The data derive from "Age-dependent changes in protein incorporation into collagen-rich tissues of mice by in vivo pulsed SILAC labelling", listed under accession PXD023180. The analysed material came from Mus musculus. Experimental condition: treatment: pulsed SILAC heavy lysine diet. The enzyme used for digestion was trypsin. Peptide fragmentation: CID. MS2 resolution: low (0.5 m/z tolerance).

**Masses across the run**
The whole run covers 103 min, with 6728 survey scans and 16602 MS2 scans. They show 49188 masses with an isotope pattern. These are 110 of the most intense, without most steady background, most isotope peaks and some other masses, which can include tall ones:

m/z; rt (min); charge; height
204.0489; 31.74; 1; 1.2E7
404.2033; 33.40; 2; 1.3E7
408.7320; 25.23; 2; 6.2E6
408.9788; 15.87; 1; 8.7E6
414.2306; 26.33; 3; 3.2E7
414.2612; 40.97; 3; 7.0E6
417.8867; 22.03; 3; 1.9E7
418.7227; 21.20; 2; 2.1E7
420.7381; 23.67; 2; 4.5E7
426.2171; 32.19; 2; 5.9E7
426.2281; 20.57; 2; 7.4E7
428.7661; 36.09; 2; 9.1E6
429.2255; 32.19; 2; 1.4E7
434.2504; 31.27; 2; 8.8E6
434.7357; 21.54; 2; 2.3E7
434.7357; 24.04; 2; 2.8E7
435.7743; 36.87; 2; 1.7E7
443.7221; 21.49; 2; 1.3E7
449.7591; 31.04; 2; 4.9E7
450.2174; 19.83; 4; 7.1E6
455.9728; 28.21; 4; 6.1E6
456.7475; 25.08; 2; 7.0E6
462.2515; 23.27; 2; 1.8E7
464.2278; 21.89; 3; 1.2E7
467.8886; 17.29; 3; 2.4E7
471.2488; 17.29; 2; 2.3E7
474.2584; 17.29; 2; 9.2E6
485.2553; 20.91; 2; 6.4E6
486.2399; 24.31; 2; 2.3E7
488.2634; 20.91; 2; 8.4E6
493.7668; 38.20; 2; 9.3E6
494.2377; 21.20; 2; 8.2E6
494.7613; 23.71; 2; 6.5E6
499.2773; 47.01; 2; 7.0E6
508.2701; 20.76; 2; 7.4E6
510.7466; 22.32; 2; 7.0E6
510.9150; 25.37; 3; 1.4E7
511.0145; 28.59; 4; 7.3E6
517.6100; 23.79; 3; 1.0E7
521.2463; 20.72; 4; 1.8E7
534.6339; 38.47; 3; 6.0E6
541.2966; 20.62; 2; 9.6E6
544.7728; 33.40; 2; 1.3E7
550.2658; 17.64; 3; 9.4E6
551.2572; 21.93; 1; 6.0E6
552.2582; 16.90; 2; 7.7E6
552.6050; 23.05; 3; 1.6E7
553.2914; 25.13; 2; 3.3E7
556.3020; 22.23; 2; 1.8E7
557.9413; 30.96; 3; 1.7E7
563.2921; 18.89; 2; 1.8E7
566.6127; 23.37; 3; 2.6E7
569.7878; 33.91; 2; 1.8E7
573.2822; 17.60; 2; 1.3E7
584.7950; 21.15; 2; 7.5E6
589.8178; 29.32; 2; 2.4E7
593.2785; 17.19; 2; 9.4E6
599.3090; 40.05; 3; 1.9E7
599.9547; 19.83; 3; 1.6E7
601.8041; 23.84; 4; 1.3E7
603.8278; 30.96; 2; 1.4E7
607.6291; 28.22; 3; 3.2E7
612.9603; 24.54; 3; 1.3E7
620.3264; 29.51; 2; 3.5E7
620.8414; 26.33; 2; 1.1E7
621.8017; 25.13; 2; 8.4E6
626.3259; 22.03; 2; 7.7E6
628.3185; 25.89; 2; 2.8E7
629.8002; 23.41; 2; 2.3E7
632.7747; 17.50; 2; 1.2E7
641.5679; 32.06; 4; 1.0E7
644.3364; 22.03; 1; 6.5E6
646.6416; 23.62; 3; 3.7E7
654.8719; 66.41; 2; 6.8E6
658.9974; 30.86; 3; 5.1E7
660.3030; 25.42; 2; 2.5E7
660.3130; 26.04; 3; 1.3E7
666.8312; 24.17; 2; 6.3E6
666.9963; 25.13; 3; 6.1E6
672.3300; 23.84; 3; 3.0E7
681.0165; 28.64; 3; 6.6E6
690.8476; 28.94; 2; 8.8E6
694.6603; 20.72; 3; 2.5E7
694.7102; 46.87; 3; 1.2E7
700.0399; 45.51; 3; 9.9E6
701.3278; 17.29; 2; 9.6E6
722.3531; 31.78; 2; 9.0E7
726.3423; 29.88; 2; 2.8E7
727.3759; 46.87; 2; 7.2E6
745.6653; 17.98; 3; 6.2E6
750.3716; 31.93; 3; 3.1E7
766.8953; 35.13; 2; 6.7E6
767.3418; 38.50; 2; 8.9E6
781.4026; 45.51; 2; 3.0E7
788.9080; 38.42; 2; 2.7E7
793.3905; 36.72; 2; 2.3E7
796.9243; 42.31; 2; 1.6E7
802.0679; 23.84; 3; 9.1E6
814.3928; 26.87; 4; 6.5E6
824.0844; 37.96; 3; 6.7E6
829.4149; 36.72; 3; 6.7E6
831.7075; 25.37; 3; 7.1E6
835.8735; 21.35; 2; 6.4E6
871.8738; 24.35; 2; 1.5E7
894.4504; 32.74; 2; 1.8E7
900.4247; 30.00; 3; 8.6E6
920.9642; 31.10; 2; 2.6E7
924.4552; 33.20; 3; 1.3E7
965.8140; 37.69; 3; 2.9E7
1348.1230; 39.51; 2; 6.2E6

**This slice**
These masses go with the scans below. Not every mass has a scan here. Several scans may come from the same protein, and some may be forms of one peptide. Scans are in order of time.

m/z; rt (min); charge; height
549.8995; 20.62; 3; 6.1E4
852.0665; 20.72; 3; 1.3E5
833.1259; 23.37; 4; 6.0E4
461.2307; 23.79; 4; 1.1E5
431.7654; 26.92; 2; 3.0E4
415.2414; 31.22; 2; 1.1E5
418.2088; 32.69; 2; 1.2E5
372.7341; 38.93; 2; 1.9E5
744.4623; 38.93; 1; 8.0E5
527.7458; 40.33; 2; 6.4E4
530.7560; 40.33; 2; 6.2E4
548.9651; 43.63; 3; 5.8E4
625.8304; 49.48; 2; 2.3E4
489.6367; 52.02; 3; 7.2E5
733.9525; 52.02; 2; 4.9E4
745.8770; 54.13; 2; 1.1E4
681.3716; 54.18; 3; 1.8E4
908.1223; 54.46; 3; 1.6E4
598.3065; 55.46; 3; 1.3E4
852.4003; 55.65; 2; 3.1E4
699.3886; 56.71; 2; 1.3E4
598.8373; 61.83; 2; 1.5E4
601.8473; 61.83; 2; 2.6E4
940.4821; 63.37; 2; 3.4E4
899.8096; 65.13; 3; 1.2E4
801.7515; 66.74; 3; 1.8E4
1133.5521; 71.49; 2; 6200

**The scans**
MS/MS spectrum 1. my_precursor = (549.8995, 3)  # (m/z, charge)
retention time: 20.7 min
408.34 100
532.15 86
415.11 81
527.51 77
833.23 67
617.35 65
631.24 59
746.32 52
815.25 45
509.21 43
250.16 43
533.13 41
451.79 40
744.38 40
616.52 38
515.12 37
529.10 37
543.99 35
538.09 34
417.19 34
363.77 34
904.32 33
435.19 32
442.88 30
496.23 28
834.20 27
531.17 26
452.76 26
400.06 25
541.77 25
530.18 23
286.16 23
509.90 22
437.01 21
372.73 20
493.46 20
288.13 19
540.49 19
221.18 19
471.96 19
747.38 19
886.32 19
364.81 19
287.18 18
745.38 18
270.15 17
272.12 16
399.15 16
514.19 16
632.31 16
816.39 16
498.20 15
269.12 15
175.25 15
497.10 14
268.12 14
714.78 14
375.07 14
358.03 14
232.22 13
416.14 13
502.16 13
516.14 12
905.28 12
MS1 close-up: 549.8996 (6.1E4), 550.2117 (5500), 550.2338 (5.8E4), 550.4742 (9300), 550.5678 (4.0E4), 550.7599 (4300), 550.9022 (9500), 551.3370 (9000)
Matched peaks:
mz,ion
221.18,y2 +SD
358.03,y3 +H
415.11,y4 +G
631.24,y6 +SE
833.23,y8 +SD
417.19,y8^2+
904.32,y9 +A
529.10,b5
744.38,b7 +SQ
372.73,b7^2+
815.25,b8 +A
408.34,b8^2+
451.79,b9^2+ +S
509.21,b10^2+ +D
617.35,b12^2+ +SE
714.78,b14^2+ +GH
746.32,y7 or y15^2+
416.14,y4 iso1
632.31,y6 iso1
745.38,b7 iso1
816.39,b8 iso1
834.20,y8 iso1
905.28,y9 iso1
Suggested sequence: RGVSESQASDSEGHSD
Match probability: 0.99
Protein: Truncated profilaggrin/filaggrin flaky tail mutant form (Flg, C1KG51)

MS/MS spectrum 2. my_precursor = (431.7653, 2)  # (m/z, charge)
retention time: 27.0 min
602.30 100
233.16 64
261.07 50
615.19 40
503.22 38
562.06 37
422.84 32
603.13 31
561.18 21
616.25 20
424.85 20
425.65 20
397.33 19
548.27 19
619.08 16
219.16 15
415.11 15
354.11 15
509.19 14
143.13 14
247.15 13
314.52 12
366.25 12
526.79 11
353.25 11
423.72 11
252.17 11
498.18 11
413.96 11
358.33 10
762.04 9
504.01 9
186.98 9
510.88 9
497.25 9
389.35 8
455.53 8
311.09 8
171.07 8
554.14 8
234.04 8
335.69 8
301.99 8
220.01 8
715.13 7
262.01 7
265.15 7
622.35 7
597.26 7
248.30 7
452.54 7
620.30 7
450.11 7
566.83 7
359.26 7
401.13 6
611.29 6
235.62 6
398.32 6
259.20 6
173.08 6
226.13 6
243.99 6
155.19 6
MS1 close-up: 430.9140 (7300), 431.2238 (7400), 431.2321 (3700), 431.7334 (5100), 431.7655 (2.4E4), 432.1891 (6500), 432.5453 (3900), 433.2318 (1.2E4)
Matched peaks:
mz,ion
252.17,y2 +VK(+6.02)
366.25,y3 +N
503.22,y4 +H
602.30,y5 +V
358.33,y6^2+ +L
261.07,b2 +FL
497.25,b4 +VH
611.29,b5 +N
233.16,a2
422.84,precursor-H2O^2+
603.13,y5 iso1
Suggested sequence: FLVHNVK(+6.02)
Match probability: 0.98
Protein: Large ribosomal subunit protein eL32 (Rpl32, P62911)

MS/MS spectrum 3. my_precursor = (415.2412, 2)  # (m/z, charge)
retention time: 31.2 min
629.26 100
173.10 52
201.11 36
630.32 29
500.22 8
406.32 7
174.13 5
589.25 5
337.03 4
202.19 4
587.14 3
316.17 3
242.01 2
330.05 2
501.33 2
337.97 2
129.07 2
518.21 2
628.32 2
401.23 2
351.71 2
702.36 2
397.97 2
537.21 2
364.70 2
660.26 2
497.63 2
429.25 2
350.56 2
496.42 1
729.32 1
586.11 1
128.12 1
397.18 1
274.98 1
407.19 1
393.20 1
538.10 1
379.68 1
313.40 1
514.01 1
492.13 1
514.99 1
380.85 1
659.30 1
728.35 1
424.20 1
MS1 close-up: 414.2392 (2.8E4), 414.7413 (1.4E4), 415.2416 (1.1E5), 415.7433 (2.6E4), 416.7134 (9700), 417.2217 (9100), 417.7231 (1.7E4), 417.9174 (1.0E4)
Matched peaks:
mz,ion
316.17,y2 +YK(+6.02)
500.22,y4 +AL
629.26,y5 +E
201.11,b2 +TV
330.05,b3 +E
401.23,b4 +A
173.10,a2
406.32,precursor-H2O^2+
501.33,y4 iso1
630.32,y5 iso1
Suggested sequence: TVEALYK(+6.02)
Match probability: 0.98
Protein: Solute carrier family 25 member 3 (Slc25a3, Q8VEM8)

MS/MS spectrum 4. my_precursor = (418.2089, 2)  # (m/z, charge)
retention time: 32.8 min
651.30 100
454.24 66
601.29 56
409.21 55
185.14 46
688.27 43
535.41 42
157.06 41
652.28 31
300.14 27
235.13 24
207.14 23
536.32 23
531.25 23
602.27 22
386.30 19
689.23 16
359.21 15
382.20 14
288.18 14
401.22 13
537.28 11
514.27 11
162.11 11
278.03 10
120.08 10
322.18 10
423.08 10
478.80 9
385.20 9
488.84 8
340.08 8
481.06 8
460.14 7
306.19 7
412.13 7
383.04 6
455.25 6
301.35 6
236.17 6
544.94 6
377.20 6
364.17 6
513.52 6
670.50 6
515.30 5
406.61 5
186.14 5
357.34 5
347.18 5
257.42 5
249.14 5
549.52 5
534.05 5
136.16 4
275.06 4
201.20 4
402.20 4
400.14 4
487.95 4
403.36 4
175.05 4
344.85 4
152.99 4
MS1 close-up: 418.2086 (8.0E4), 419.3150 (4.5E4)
Matched peaks:
mz,ion
300.14,y2 +FK(+6.02)
357.34,y3 +G
454.24,y4 +P
601.29,y5 +M(+15.99)
688.27,y6 +S
235.13,b2 +FS
382.20,b3 +M(+15.99)
136.16,y1-NH3
364.17,b3-H2O
207.14,a2
409.21,precursor-H2O^2+
455.25,y4 iso1
602.27,y5 iso1
689.23,y6 iso1
Suggested sequence: FSM(+15.99)PGFK(+6.02)
Match probability: 0.98
Protein: AHNAK nucleoprotein (Ahnak, E9Q616)

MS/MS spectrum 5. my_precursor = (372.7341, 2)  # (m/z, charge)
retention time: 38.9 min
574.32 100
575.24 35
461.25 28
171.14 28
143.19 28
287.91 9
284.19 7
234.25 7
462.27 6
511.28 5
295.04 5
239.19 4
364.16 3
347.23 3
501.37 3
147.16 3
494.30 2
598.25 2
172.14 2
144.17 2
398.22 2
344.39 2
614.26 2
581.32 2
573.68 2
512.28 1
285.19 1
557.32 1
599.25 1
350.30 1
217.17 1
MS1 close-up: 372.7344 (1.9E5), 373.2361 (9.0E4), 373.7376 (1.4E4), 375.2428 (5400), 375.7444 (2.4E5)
Matched peaks:
mz,ion
147.16,y1 +K
234.25,y2 +S
347.23,y3 +L
461.25,y4 +N
574.32,y5 +I
287.91,y5^2+
171.14,b2 +GL
284.19,b3 +I
398.22,b4 +N
511.28,b5 +L
598.25,b6 +S
494.30,b5-NH3
143.19,a2
462.27,y4 iso1
512.28,b5 iso1
575.24,y5 iso1
599.25,b6 iso1
Suggested sequence: GLINLSK
Match probability: 0.99
Protein: Decorin (Dcn, P28654)

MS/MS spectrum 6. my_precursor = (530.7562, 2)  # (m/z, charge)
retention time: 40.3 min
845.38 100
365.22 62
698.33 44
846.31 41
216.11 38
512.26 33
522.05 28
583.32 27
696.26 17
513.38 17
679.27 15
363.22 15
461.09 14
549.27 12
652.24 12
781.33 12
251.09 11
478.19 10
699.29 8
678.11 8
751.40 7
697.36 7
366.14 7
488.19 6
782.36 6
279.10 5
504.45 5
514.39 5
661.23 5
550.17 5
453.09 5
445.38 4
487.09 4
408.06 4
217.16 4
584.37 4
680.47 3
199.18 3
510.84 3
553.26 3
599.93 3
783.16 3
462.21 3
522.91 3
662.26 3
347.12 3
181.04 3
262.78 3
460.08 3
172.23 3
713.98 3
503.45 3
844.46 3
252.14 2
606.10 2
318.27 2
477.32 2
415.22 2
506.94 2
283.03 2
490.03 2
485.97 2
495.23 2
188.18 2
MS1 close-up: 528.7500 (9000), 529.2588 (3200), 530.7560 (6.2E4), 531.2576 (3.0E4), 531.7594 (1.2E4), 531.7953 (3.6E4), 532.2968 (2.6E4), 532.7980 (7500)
Matched peaks:
mz,ion
365.22,y3 +PDK(+6.02)
512.26,y4 +F
583.32,y5 +A
698.33,y6 +D
845.38,y7 +F
216.11,b2 +TN
363.22,b3 +F
478.19,b4 +D
549.27,b5 +A
696.26,b6 +F
251.09,y2-NH3
495.23,y4-NH3
461.09,b4-NH3
679.27,b6-NH3
188.18,a2
522.05,precursor-H2O^2+
366.14,y3 iso1
462.21,b4-NH3 iso1
550.17,b5 iso1
584.37,y5 iso1
680.47,b6-NH3 iso1
697.36,b6 iso1
699.29,y6 iso1
846.31,y7 iso1
Suggested sequence: TNFDAFPDK(+6.02)
Match probability: 0.99
Protein: Glycogen phosphorylase, muscle form (Pygm, Q9WUB3)

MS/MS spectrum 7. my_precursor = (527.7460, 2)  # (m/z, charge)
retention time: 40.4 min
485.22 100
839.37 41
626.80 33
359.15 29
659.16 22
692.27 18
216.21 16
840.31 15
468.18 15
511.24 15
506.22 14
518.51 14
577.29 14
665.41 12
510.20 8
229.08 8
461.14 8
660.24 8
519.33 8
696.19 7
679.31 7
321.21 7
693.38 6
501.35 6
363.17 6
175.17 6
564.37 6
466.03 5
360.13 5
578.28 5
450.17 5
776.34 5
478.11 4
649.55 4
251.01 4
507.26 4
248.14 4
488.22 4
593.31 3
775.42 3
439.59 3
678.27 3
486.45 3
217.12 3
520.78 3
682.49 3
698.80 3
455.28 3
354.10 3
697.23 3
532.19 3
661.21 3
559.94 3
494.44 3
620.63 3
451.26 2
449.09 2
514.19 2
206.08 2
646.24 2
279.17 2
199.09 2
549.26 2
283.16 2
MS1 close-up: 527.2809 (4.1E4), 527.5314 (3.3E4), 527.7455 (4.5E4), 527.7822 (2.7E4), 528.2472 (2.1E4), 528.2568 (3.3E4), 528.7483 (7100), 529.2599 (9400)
Compared with scan 6, the neutral mass is about 6.02 Da lighter. Recurring here: that scan's b2, b3, b4, b5 and b6. Shifted by that mass: that scan's y3 to 359.15, y4 to 506.22, y5 to 577.29, y6 to 692.27, y7 to 839.37.
Matched peaks:
mz,ion
359.15,y3 +PDK
506.22,y4 +F
577.29,y5 +A
692.27,y6 +D
839.37,y7 +F
216.21,b2 +TN
363.17,b3 +F
478.11,b4 +D
549.26,b5 +A
696.19,b6 +F
488.22,y4-H2O
468.18,y8-H2O^2+
199.09,b2-NH3
461.14,b4-NH3
532.19,b5-NH3
678.27,b6-H2O
679.31,b6-NH3
776.34,b7-NH3
450.17,a4
518.51,precursor-H2O^2+
360.13,y3 iso1
507.26,y4 iso1
578.28,y5 iso1
693.38,y6 iso1
697.23,b6 iso1
840.31,y7 iso1
Suggested sequence: TNFDAFPDK
Match probability: 0.99
Protein: Glycogen phosphorylase, muscle form (Pygm, Q9WUB3)

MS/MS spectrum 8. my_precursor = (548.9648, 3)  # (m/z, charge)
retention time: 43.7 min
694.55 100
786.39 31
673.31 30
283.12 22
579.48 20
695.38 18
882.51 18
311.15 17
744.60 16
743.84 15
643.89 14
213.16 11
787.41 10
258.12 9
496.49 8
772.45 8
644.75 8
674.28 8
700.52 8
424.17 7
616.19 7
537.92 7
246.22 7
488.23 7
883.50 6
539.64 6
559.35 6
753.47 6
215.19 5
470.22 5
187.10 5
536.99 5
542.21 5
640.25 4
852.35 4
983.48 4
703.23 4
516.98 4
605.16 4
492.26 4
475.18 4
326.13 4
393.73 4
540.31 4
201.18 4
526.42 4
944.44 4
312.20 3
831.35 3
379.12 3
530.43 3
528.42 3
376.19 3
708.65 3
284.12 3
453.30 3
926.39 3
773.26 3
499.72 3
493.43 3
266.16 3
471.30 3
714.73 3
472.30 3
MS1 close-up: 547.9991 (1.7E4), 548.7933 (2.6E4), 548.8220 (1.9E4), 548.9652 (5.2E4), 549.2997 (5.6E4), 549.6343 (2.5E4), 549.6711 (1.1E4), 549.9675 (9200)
Matched peaks:
mz,ion
246.22,y2 +VK
579.48,y10^2+
643.89,y11^2+ +E
694.55,y12^2+ +T
743.84,y13^2+ +V
496.49,y13^3+
772.45,y14^2+ +G
258.12,b3 +TGV
488.23,b5 +TE
700.52,b13^2+
470.22,b5-H2O
Suggested sequence: TGVTEPTSDILREVK
Match probability: 0.99
Protein: Mast cell protease 4 (Mcpt4, Q3UN88)

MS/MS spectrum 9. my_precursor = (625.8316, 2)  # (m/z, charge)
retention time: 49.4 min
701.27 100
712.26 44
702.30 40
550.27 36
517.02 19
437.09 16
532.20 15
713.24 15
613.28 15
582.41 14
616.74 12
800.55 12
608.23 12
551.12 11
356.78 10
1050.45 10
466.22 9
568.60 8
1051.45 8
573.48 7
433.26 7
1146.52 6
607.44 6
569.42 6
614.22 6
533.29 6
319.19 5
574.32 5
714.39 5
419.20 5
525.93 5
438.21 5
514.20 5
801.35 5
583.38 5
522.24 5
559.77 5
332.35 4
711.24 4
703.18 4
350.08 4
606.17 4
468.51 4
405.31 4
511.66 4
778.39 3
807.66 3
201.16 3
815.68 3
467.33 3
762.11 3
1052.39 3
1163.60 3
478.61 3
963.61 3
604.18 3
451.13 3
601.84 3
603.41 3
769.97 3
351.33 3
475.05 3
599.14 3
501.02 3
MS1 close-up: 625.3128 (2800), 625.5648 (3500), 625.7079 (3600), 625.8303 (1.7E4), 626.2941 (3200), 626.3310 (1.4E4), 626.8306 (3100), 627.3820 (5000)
Matched peaks:
mz,ion
604.18,y4
701.27,y5 +P
800.55,y6 +V
963.61,y7 +Y
1050.45,y8 +S
201.16,b2 +IS
451.13,b4 +SY
550.27,b5 +V
517.02,y8-H2O^2+
433.26,b4-H2O
532.20,b5-H2O
522.24,a5
616.74,precursor-H2O^2+
533.29,b5-H2O iso1
551.12,b5 iso1
702.30,y5 iso1
1051.45,y8 iso1
Suggested sequence: ISSYVPW(+15.99)INR
Match probability: 0.45
Other possibilities: ISSYVP(+15.99)WINR (0.25)
These differ only in where the modification sits.
Protein: Mast cell protease 4 (Mcpt4, Q3UN88), if the peptide is right

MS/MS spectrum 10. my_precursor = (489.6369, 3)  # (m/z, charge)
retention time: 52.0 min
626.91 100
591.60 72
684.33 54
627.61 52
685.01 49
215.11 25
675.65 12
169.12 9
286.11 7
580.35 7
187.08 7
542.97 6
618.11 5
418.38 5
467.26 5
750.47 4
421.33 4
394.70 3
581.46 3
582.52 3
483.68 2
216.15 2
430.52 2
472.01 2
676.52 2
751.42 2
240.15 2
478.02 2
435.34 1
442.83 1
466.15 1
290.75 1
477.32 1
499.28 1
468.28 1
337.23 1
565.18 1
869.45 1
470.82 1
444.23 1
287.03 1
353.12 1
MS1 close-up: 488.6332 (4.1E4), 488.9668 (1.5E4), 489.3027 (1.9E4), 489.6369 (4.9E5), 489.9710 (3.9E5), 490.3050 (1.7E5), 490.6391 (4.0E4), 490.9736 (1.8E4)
Matched peaks:
mz,ion
467.26,y4
580.35,y5 +I
750.47,y7 +GL
542.97,y10^2+ +SLK(+6.02)
591.60,y11^2+ +P
394.70,y11^3+
626.91,y12^2+ +A
418.38,y12^3+
684.33,y13^2+ +D
215.11,b2 +VD
286.11,b3 +A
618.11,y12-H2O^2+
675.65,y13-H2O^2+
187.08,a2
483.68,precursor-H2O^3+
468.28,y4 iso1
581.46,y5 iso1
751.42,y7 iso1
Suggested sequence: VDAPSLK(+6.02)GLINLSK(+6.02)
Match probability: 0.99
Protein: Decorin (Dcn, P28654)

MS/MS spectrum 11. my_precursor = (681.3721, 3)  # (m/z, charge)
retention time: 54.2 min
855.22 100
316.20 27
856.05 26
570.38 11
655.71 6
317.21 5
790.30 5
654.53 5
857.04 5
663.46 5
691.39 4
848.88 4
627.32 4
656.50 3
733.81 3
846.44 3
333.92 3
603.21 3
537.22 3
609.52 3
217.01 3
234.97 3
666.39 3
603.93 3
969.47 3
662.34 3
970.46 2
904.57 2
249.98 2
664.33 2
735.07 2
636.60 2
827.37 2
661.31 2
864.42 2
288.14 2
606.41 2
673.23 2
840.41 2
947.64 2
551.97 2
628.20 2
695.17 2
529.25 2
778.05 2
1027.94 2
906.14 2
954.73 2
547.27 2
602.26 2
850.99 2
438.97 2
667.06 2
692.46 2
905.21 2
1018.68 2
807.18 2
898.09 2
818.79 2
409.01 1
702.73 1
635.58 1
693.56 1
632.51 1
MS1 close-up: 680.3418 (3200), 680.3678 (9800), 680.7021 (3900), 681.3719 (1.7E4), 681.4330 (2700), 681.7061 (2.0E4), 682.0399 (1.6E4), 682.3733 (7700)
Matched peaks:
mz,ion
249.98,y2 +PK(+6.02)
691.39,y6
790.30,y7 +V
537.22,y10^2+ +GPE
855.22,y16^2+
570.38,y16^3+
904.57,y17^2+ +V
234.97,b2 +FS
333.92,b3 +V
969.47,b9
733.81,b14^2+
673.23,y6-H2O
217.01,b2-H2O
316.20,b3-H2O
692.46,y6 iso1
Suggested sequence: FSVPGFK(+6.02)AEGPEVDVNLPK(+6.02)
Match probability: 0.99
Protein: AHNAK nucleoprotein (Ahnak, E9Q616)

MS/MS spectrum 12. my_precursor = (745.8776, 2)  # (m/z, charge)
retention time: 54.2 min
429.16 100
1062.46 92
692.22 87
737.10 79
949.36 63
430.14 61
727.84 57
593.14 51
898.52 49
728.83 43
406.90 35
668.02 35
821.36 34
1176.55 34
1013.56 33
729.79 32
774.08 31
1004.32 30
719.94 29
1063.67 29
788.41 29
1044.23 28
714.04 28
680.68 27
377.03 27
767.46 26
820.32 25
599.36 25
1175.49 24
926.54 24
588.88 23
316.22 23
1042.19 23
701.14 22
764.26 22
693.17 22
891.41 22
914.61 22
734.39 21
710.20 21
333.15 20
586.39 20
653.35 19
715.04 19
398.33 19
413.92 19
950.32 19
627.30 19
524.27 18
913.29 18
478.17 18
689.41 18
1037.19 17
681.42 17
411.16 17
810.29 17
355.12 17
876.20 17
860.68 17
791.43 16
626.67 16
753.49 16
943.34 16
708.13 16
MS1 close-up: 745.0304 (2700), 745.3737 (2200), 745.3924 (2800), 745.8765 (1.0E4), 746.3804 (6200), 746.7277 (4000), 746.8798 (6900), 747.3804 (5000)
Matched peaks: no ion series assigned
Suggested sequence: unassigned

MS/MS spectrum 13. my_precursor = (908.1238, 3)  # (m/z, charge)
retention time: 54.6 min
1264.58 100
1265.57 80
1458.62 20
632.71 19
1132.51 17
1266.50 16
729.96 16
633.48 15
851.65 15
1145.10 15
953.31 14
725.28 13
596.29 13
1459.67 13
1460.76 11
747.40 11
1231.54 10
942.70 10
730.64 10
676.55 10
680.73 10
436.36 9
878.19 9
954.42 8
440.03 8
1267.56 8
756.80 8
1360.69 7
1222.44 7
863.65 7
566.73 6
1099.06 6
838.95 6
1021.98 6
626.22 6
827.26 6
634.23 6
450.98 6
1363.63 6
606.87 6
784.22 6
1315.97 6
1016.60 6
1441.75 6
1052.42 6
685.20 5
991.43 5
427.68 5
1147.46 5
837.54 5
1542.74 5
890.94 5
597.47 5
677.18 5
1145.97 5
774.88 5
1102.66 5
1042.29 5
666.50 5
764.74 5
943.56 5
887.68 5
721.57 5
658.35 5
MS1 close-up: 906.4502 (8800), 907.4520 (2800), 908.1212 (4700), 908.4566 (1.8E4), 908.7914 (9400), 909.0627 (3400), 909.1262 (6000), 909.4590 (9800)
Matched peaks:
mz,ion
436.36,y4
596.29,y5 +C(+57.02)
725.28,y6 +E
953.31,y8 +DL
1052.42,y9 +V
1264.58,y11 +PD
632.71,y11^2+
1363.63,y12 +V
676.55,b6
1016.60,b10
680.73,b13^2+ +DVE
1458.62,b14 +V
729.96,b14^2+
1231.54,y23-H2O^2+
658.35,b6-H2O
597.47,y5 iso1
954.42,y8 iso1
1265.57,y11 iso1
1459.67,b14 iso1
Suggested sequence: LEGELK(+6.02)GPSVDVEVPDVDLEC(+57.02)PDAK(+6.02)
Match probability: 0.99
Protein: AHNAK nucleoprotein (Ahnak, E9Q616)

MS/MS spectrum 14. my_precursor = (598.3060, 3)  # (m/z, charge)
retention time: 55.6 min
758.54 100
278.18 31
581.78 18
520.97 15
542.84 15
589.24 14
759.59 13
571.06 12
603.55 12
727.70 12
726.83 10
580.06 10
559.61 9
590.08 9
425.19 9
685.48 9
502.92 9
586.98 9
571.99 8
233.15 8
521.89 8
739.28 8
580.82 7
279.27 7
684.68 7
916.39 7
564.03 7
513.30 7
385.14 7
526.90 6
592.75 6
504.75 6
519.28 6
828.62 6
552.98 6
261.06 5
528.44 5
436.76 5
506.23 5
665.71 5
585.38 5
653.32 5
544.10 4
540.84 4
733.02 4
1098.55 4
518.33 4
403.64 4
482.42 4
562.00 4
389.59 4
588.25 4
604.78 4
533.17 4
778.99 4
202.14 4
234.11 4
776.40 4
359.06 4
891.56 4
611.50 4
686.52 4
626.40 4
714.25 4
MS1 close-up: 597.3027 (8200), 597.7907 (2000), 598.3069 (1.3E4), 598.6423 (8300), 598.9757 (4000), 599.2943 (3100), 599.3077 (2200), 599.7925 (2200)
Matched peaks:
mz,ion
891.56,y7
502.92,y8^2+ +L
559.61,y9^2+ +N
603.55,y10^2+ +S
758.54,y12^2+ +FY
278.18,b2 +YN
425.19,b3 +F
588.25,b4 +Y
261.06,b2-NH3
Suggested sequence: YNFYSNLHDIM(+15.99)LLK(+6.02)
Match probability: 0.75
Other possibilities: YNFYSNLH(+15.99)DIMLLK(+6.02) (0.05)
These differ only in where the modification sits.
Protein: Mast cell protease 4 (Mcpt4, Q3UN88), if the peptide is right

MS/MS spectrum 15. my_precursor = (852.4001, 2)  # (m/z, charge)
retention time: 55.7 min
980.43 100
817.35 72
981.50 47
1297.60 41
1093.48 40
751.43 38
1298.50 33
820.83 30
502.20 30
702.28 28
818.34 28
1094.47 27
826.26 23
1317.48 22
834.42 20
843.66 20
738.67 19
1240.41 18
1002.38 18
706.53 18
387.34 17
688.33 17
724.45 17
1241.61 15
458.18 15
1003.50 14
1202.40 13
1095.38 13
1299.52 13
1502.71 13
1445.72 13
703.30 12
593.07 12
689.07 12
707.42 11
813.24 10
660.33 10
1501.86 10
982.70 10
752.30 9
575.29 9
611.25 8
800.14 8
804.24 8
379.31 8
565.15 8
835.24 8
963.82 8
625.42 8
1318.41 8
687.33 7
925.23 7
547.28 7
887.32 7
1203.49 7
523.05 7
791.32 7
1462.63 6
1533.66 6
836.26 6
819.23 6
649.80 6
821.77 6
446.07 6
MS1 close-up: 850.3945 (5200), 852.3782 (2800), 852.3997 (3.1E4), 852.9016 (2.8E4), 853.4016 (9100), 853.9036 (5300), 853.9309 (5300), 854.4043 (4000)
Matched peaks:
mz,ion
502.20,y4
702.28,y6 +SL
817.35,y7 +D
980.43,y8 +Y
1093.48,y9 +I
547.28,y9^2+
1240.41,y10 +M(+15.99)
1297.60,y11 +G
649.80,y11^2+
751.43,y13^2+ +GF
611.25,b6
887.32,b8 +IY
1002.38,b9 +D
1202.40,b11 +SL
1317.48,b12 +D
446.07,b5-H2O
1462.63,b13-H2O
1533.66,b14-H2O
843.66,precursor-H2O^2+
703.30,y6 iso1
818.34,y7 iso1
981.50,y8 iso1
1003.50,b9 iso1
1094.47,y9 iso1
1203.49,b11 iso1
1241.61,y10 iso1
1298.50,y11 iso1
1318.41,b12 iso1
Suggested sequence: TTGFGM(+15.99)IYDSLDYAK(+6.02)
Match probability: 0.99
Protein: Small ribosomal subunit protein eS24 (Rps24, P62849)

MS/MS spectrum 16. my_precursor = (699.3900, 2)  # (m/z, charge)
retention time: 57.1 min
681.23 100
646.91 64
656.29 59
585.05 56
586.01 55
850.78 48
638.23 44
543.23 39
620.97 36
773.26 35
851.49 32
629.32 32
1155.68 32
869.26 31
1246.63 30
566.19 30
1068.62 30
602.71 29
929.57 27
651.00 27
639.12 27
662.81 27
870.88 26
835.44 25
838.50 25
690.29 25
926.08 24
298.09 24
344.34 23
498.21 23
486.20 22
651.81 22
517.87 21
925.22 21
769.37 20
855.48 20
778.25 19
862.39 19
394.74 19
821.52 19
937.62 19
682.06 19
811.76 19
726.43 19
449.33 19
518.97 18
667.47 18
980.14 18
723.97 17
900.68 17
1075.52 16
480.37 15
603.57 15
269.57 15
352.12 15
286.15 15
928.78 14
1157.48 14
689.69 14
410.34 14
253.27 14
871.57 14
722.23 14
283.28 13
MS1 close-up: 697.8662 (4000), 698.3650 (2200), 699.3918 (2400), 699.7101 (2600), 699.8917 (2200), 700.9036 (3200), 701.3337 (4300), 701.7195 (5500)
Matched peaks:
mz,ion
486.20,y4
543.23,y5 +G
656.29,y6 +I
769.37,y7 +L
1068.62,y10 +SLV
1155.68,y11 +S
629.32,b6
855.48,b8 +LI
851.49,y8-NH3
838.50,b8-NH3
690.29,precursor-H2O^2+
Suggested sequence: NQSSLVLIGDAFK(+6.02)
Match probability: 0.99
Protein: Myomesin 2 (Myom2, Q14BI5)

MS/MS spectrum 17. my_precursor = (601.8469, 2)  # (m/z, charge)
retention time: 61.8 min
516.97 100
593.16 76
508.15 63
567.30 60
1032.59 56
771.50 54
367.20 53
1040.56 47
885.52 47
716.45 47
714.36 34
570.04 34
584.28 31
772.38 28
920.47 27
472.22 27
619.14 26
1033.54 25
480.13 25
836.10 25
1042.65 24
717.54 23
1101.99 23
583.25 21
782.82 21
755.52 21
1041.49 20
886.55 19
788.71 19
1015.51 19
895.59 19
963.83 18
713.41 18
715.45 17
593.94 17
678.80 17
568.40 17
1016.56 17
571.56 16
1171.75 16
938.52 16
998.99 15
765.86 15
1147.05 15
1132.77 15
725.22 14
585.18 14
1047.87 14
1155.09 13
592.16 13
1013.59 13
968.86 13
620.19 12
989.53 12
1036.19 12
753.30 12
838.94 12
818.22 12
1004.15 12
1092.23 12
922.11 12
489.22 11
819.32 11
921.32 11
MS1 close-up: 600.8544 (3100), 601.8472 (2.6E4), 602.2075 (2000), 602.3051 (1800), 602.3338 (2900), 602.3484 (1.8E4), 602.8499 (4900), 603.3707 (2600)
Matched peaks:
mz,ion
367.20,y3 +TLK(+6.02)
480.13,y4 +I
567.30,y5 +S
714.36,y6 +F
771.50,y7 +G
885.52,y8 +N
1032.59,y9 +F
516.97,y9^2+
489.22,b5
1015.51,y9-NH3
472.22,b5-NH3
619.14,b6-NH3
920.47,b9-NH3
593.16,precursor-H2O^2+
568.40,y5 iso1
620.19,b6-NH3 iso1
715.45,y6 iso1
772.38,y7 iso1
886.55,y8 iso1
921.32,b9-NH3 iso1
1033.54,y9 iso1
Suggested sequence: GIFNGFSITLK(+6.02)
Match probability: 0.99
Protein: Solute carrier family 25 member 3 (Slc25a3, Q8VEM8)

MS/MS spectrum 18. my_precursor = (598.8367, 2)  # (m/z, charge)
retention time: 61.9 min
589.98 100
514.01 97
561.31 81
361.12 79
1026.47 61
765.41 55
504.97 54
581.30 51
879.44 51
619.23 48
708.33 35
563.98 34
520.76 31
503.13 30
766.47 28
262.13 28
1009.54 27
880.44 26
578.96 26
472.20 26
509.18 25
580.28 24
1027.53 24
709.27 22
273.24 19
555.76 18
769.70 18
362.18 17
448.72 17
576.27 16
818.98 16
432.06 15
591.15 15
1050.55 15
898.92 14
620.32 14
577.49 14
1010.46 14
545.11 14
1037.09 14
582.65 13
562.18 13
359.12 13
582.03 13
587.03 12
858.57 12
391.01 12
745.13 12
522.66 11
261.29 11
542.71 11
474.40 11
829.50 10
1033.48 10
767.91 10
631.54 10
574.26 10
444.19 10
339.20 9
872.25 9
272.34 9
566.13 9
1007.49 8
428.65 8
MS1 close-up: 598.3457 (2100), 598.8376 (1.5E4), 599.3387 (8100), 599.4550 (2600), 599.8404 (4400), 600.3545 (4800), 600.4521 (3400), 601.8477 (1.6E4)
Relative to scan 17, this peptide measures about 6.02 Da lighter. Moved by the same mass: scan 17's y3 to 361.12, y4 to 474.40, y5 to 561.31, y6 to 708.33, y7 to 765.41.
Matched peaks:
mz,ion
361.12,y3 +TLK
474.40,y4 +I
561.31,y5 +S
708.33,y6 +F
765.41,y7 +G
879.44,y8 +N
1026.47,y9 +F
514.01,y9^2+
432.06,b4
1050.55,b10
472.20,b5-NH3
619.23,b6-NH3
1033.48,b10-NH3
589.98,precursor-H2O^2+
362.18,y3 iso1
562.18,y5 iso1
620.32,b6-NH3 iso1
766.47,y7 iso1
880.44,y8 iso1
1027.53,y9 iso1
Suggested sequence: GIFNGFSITLK
Match probability: 0.99
Protein: Solute carrier family 25 member 3 (Slc25a3, Q8VEM8)

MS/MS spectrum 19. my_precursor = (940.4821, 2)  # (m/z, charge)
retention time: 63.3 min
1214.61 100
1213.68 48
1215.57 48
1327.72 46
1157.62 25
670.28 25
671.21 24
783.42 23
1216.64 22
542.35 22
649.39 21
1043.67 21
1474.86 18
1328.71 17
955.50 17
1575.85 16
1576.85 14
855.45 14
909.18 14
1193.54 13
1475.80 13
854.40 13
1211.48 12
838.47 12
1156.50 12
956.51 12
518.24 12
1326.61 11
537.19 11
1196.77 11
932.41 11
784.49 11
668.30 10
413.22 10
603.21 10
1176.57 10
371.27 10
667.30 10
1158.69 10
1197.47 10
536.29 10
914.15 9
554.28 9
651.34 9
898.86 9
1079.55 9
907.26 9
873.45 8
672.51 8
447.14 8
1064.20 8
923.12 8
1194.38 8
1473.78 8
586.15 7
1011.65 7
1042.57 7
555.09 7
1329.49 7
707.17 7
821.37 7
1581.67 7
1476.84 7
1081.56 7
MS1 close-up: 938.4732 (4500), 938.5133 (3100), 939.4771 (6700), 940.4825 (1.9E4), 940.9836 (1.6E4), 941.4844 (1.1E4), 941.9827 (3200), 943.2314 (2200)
Matched peaks:
mz,ion
413.22,y3 +LFK(+6.02)
542.35,y4 +E
670.28,y5 +Q
783.42,y6 +I
854.40,y7 +A
955.50,y8 +T
1042.57,y9 +S
1156.50,y10 +N
1213.68,y11 +G
1326.61,y12 +I
1473.78,y13 +F
554.28,b5
667.30,b6 +I
838.47,b8 +GN
536.29,b5-H2O
649.39,b6-H2O
707.17,b7-NH3
821.37,b8-NH3
907.26,b9-H2O
1079.55,b11-H2O
1193.54,b12-NH3
784.49,y6 iso1
956.51,y8 iso1
1194.38,b12-NH3 iso1
Suggested sequence: M(+15.99)SATFIGNSTAIQELFK(+6.02)
Match probability: 0.99
Protein: Tubulin beta-4B chain (Tubb4b, P68372) (or a close relative)

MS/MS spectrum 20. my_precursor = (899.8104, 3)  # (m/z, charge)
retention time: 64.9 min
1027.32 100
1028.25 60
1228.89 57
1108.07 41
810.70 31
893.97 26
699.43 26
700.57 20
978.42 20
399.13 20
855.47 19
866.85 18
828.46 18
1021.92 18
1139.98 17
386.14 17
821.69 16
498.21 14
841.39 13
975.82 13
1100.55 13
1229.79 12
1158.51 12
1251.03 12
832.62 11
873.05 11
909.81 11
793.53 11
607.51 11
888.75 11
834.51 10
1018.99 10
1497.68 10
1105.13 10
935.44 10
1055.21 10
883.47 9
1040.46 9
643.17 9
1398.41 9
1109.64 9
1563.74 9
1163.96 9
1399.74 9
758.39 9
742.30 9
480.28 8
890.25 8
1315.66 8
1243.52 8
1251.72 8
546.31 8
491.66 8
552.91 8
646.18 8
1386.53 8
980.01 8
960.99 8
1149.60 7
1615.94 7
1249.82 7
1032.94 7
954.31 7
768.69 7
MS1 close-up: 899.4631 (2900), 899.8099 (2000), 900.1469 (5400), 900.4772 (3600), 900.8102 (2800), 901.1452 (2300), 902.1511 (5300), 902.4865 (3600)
Matched peaks:
mz,ion
1315.66,y11
978.42,y17^2+
1027.32,y18^2+ +P
1100.55,y19^2+ +F
1158.51,y20^2+ +D
1251.03,y21^2+ +W
834.51,y21^3+
866.85,y22^3+ +P
498.21,b4
742.30,b6 +FP
954.31,b8 +PD
1497.68,b13
480.28,b4-H2O or y8^2+
893.97,precursor-H2O^3+
Suggested sequence: VPWDFPPDTTLLDLQNNKITEIK
Match probability: 0.90
Protein: Decorin (Dcn, P28654)

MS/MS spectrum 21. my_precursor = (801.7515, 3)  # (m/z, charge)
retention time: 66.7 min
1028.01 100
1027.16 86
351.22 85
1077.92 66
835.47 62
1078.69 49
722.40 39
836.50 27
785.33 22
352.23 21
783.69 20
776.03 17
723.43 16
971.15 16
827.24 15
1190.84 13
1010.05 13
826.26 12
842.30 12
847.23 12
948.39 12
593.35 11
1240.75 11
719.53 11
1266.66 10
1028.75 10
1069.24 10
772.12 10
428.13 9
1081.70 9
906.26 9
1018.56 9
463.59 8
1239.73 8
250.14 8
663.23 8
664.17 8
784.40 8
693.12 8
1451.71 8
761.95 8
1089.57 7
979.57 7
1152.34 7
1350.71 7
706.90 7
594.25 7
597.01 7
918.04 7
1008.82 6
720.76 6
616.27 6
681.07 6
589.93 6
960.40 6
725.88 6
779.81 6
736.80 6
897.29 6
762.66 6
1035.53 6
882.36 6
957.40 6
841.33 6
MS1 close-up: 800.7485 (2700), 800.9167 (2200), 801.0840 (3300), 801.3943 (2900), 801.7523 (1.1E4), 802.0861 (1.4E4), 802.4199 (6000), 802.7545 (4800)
Matched peaks:
mz,ion
250.14,y2 +PK(+6.02)
351.22,y3 +T
593.35,y5 +EI
722.40,y6 +E
835.47,y7 +I
1035.53,y9 +SI
847.23,y14^2+
785.33,b13^2+
841.33,b14^2+ +I
906.26,b15^2+ +E
1027.16,b17^2+ +EI
1077.92,b18^2+ +T
1350.71,b11-H2O
719.53,b12-H2O^2+
776.03,b13-H2O^2+
1018.56,y9-NH3 or b17-NH3^2+
352.23,y3 iso1
723.43,y6 iso1
836.50,y7 iso1
Suggested sequence: K(+6.02)IIDSM(+15.99)EWLDDSIIEEITPK(+6.02)
Match probability: 0.80
Other possibilities: K(+6.02)IIDSMEW(+15.99)LDDSIIEEITPK(+6.02) (0.10)
These differ only in where the modification sits.
Protein: Fatty acyl-CoA reductase 2 (Far2, Q7TNT2)

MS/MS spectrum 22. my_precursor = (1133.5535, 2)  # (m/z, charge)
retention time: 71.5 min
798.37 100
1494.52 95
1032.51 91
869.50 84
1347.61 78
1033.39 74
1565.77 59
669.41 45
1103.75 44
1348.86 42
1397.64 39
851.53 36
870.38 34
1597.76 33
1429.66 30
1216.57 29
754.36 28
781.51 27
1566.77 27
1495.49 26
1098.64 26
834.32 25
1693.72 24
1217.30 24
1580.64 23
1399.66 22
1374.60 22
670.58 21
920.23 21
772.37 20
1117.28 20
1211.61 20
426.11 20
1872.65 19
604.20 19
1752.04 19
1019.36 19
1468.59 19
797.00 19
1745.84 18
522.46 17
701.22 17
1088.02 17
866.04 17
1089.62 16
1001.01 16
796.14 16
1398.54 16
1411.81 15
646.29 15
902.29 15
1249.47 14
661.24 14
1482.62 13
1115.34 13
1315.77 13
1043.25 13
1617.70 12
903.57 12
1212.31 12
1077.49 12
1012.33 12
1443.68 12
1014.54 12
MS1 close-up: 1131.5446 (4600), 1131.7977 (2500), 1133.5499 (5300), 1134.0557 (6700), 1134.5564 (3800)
Matched peaks:
mz,ion
522.46,y4
669.41,y5 +F
798.37,y6 +E
869.50,y7 +A
1032.51,y8 +Y
1103.75,y9 +A
1347.61,y11 +DE
1565.77,y13 +AF
1693.72,y14 +Q
701.22,b7
772.37,b8 +A
1397.64,b13
1468.59,b14 +A
1597.76,b15 +E
781.51,y6-NH3
851.53,y7-H2O
1014.54,y8-H2O
754.36,b8-H2O
1216.57,b12-H2O
1580.64,b15-NH3
670.58,y5 iso1
870.38,y7 iso1
1033.39,y8 iso1
1398.54,b13 iso1
1566.77,y13 iso1
Suggested sequence: SLDLSGQAFDEAYAEFQQLK(+6.02)
Match probability: 0.99
Protein: Myomesin 2 (Myom2, Q14BI5)

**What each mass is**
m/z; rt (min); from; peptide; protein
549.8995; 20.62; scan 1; RGVSESQASDSEGHSD; Flg
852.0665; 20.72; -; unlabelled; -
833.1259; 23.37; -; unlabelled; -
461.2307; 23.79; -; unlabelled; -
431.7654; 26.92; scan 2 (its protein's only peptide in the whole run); FLVHNVK(+6.02); Rpl32 (rests on one peptide)
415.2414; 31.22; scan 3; TVEALYK(+6.02); Slc25a3
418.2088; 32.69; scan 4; FSM(+15.99)PGFK(+6.02); Ahnak
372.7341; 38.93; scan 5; GLINLSK; Dcn
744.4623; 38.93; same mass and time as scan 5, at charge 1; GLINLSK; Dcn
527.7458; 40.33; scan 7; TNFDAFPDK; Pygm
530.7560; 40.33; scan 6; TNFDAFPDK(+6.02); Pygm
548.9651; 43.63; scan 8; TGVTEPTSDILREVK; Mcpt4
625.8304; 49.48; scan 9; ISSYVPW(+15.99)INR (only a guess); Mcpt4, if the peptide is right
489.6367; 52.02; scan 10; VDAPSLK(+6.02)GLINLSK(+6.02); Dcn
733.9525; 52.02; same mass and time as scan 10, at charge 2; VDAPSLK(+6.02)GLINLSK(+6.02); Dcn
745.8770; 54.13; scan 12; unlabelled; -
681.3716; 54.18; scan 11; FSVPGFK(+6.02)AEGPEVDVNLPK(+6.02); Ahnak
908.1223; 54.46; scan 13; LEGELK(+6.02)GPSVDVEVPDVDLEC(+57.02)PDAK(+6.02); Ahnak
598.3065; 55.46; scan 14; YNFYSNLHDIM(+15.99)LLK(+6.02) (uncertain); Mcpt4, if the peptide is right
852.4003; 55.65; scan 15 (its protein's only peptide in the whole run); TTGFGM(+15.99)IYDSLDYAK(+6.02); Rps24 (rests on one peptide)
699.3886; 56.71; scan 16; NQSSLVLIGDAFK(+6.02); Myom2
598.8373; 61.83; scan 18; GIFNGFSITLK; Slc25a3
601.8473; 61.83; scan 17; GIFNGFSITLK(+6.02); Slc25a3
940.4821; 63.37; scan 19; M(+15.99)SATFIGNSTAIQELFK(+6.02); Tubb4b (or a close relative)
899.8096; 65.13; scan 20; VPWDFPPDTTLLDLQNNKITEIK; Dcn
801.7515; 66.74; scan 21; K(+6.02)IIDSM(+15.99)EWLDDSIIEEITPK(+6.02) (site uncertain); Far2
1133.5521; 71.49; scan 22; SLDLSGQAFDEAYAEFQQLK(+6.02); Myom2

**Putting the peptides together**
- Scans 3, 17 and 18: 2 peptides of Solute carrier family 25 member 3 (Slc25a3, Q8VEM8). These scans cover residues 97-107 and 236-242 of its 357 residues.
- Scans 4, 11 and 13: 3 peptides of AHNAK nucleoprotein (Ahnak, E9Q616). These scans cover residues 756-774, 1261-1267 and 1992-2016 of its 5656 residues.
- Scans 5, 10 and 20: 3 peptides of Decorin (Dcn, P28654). These scans cover residues 70-92 and 231-244 of its 354 residues.
- Scans 16 and 22: 2 peptides of Myomesin 2 (Myom2, Q14BI5). These scans cover residues 1099-1111 and 1315-1334 of its 1463 residues.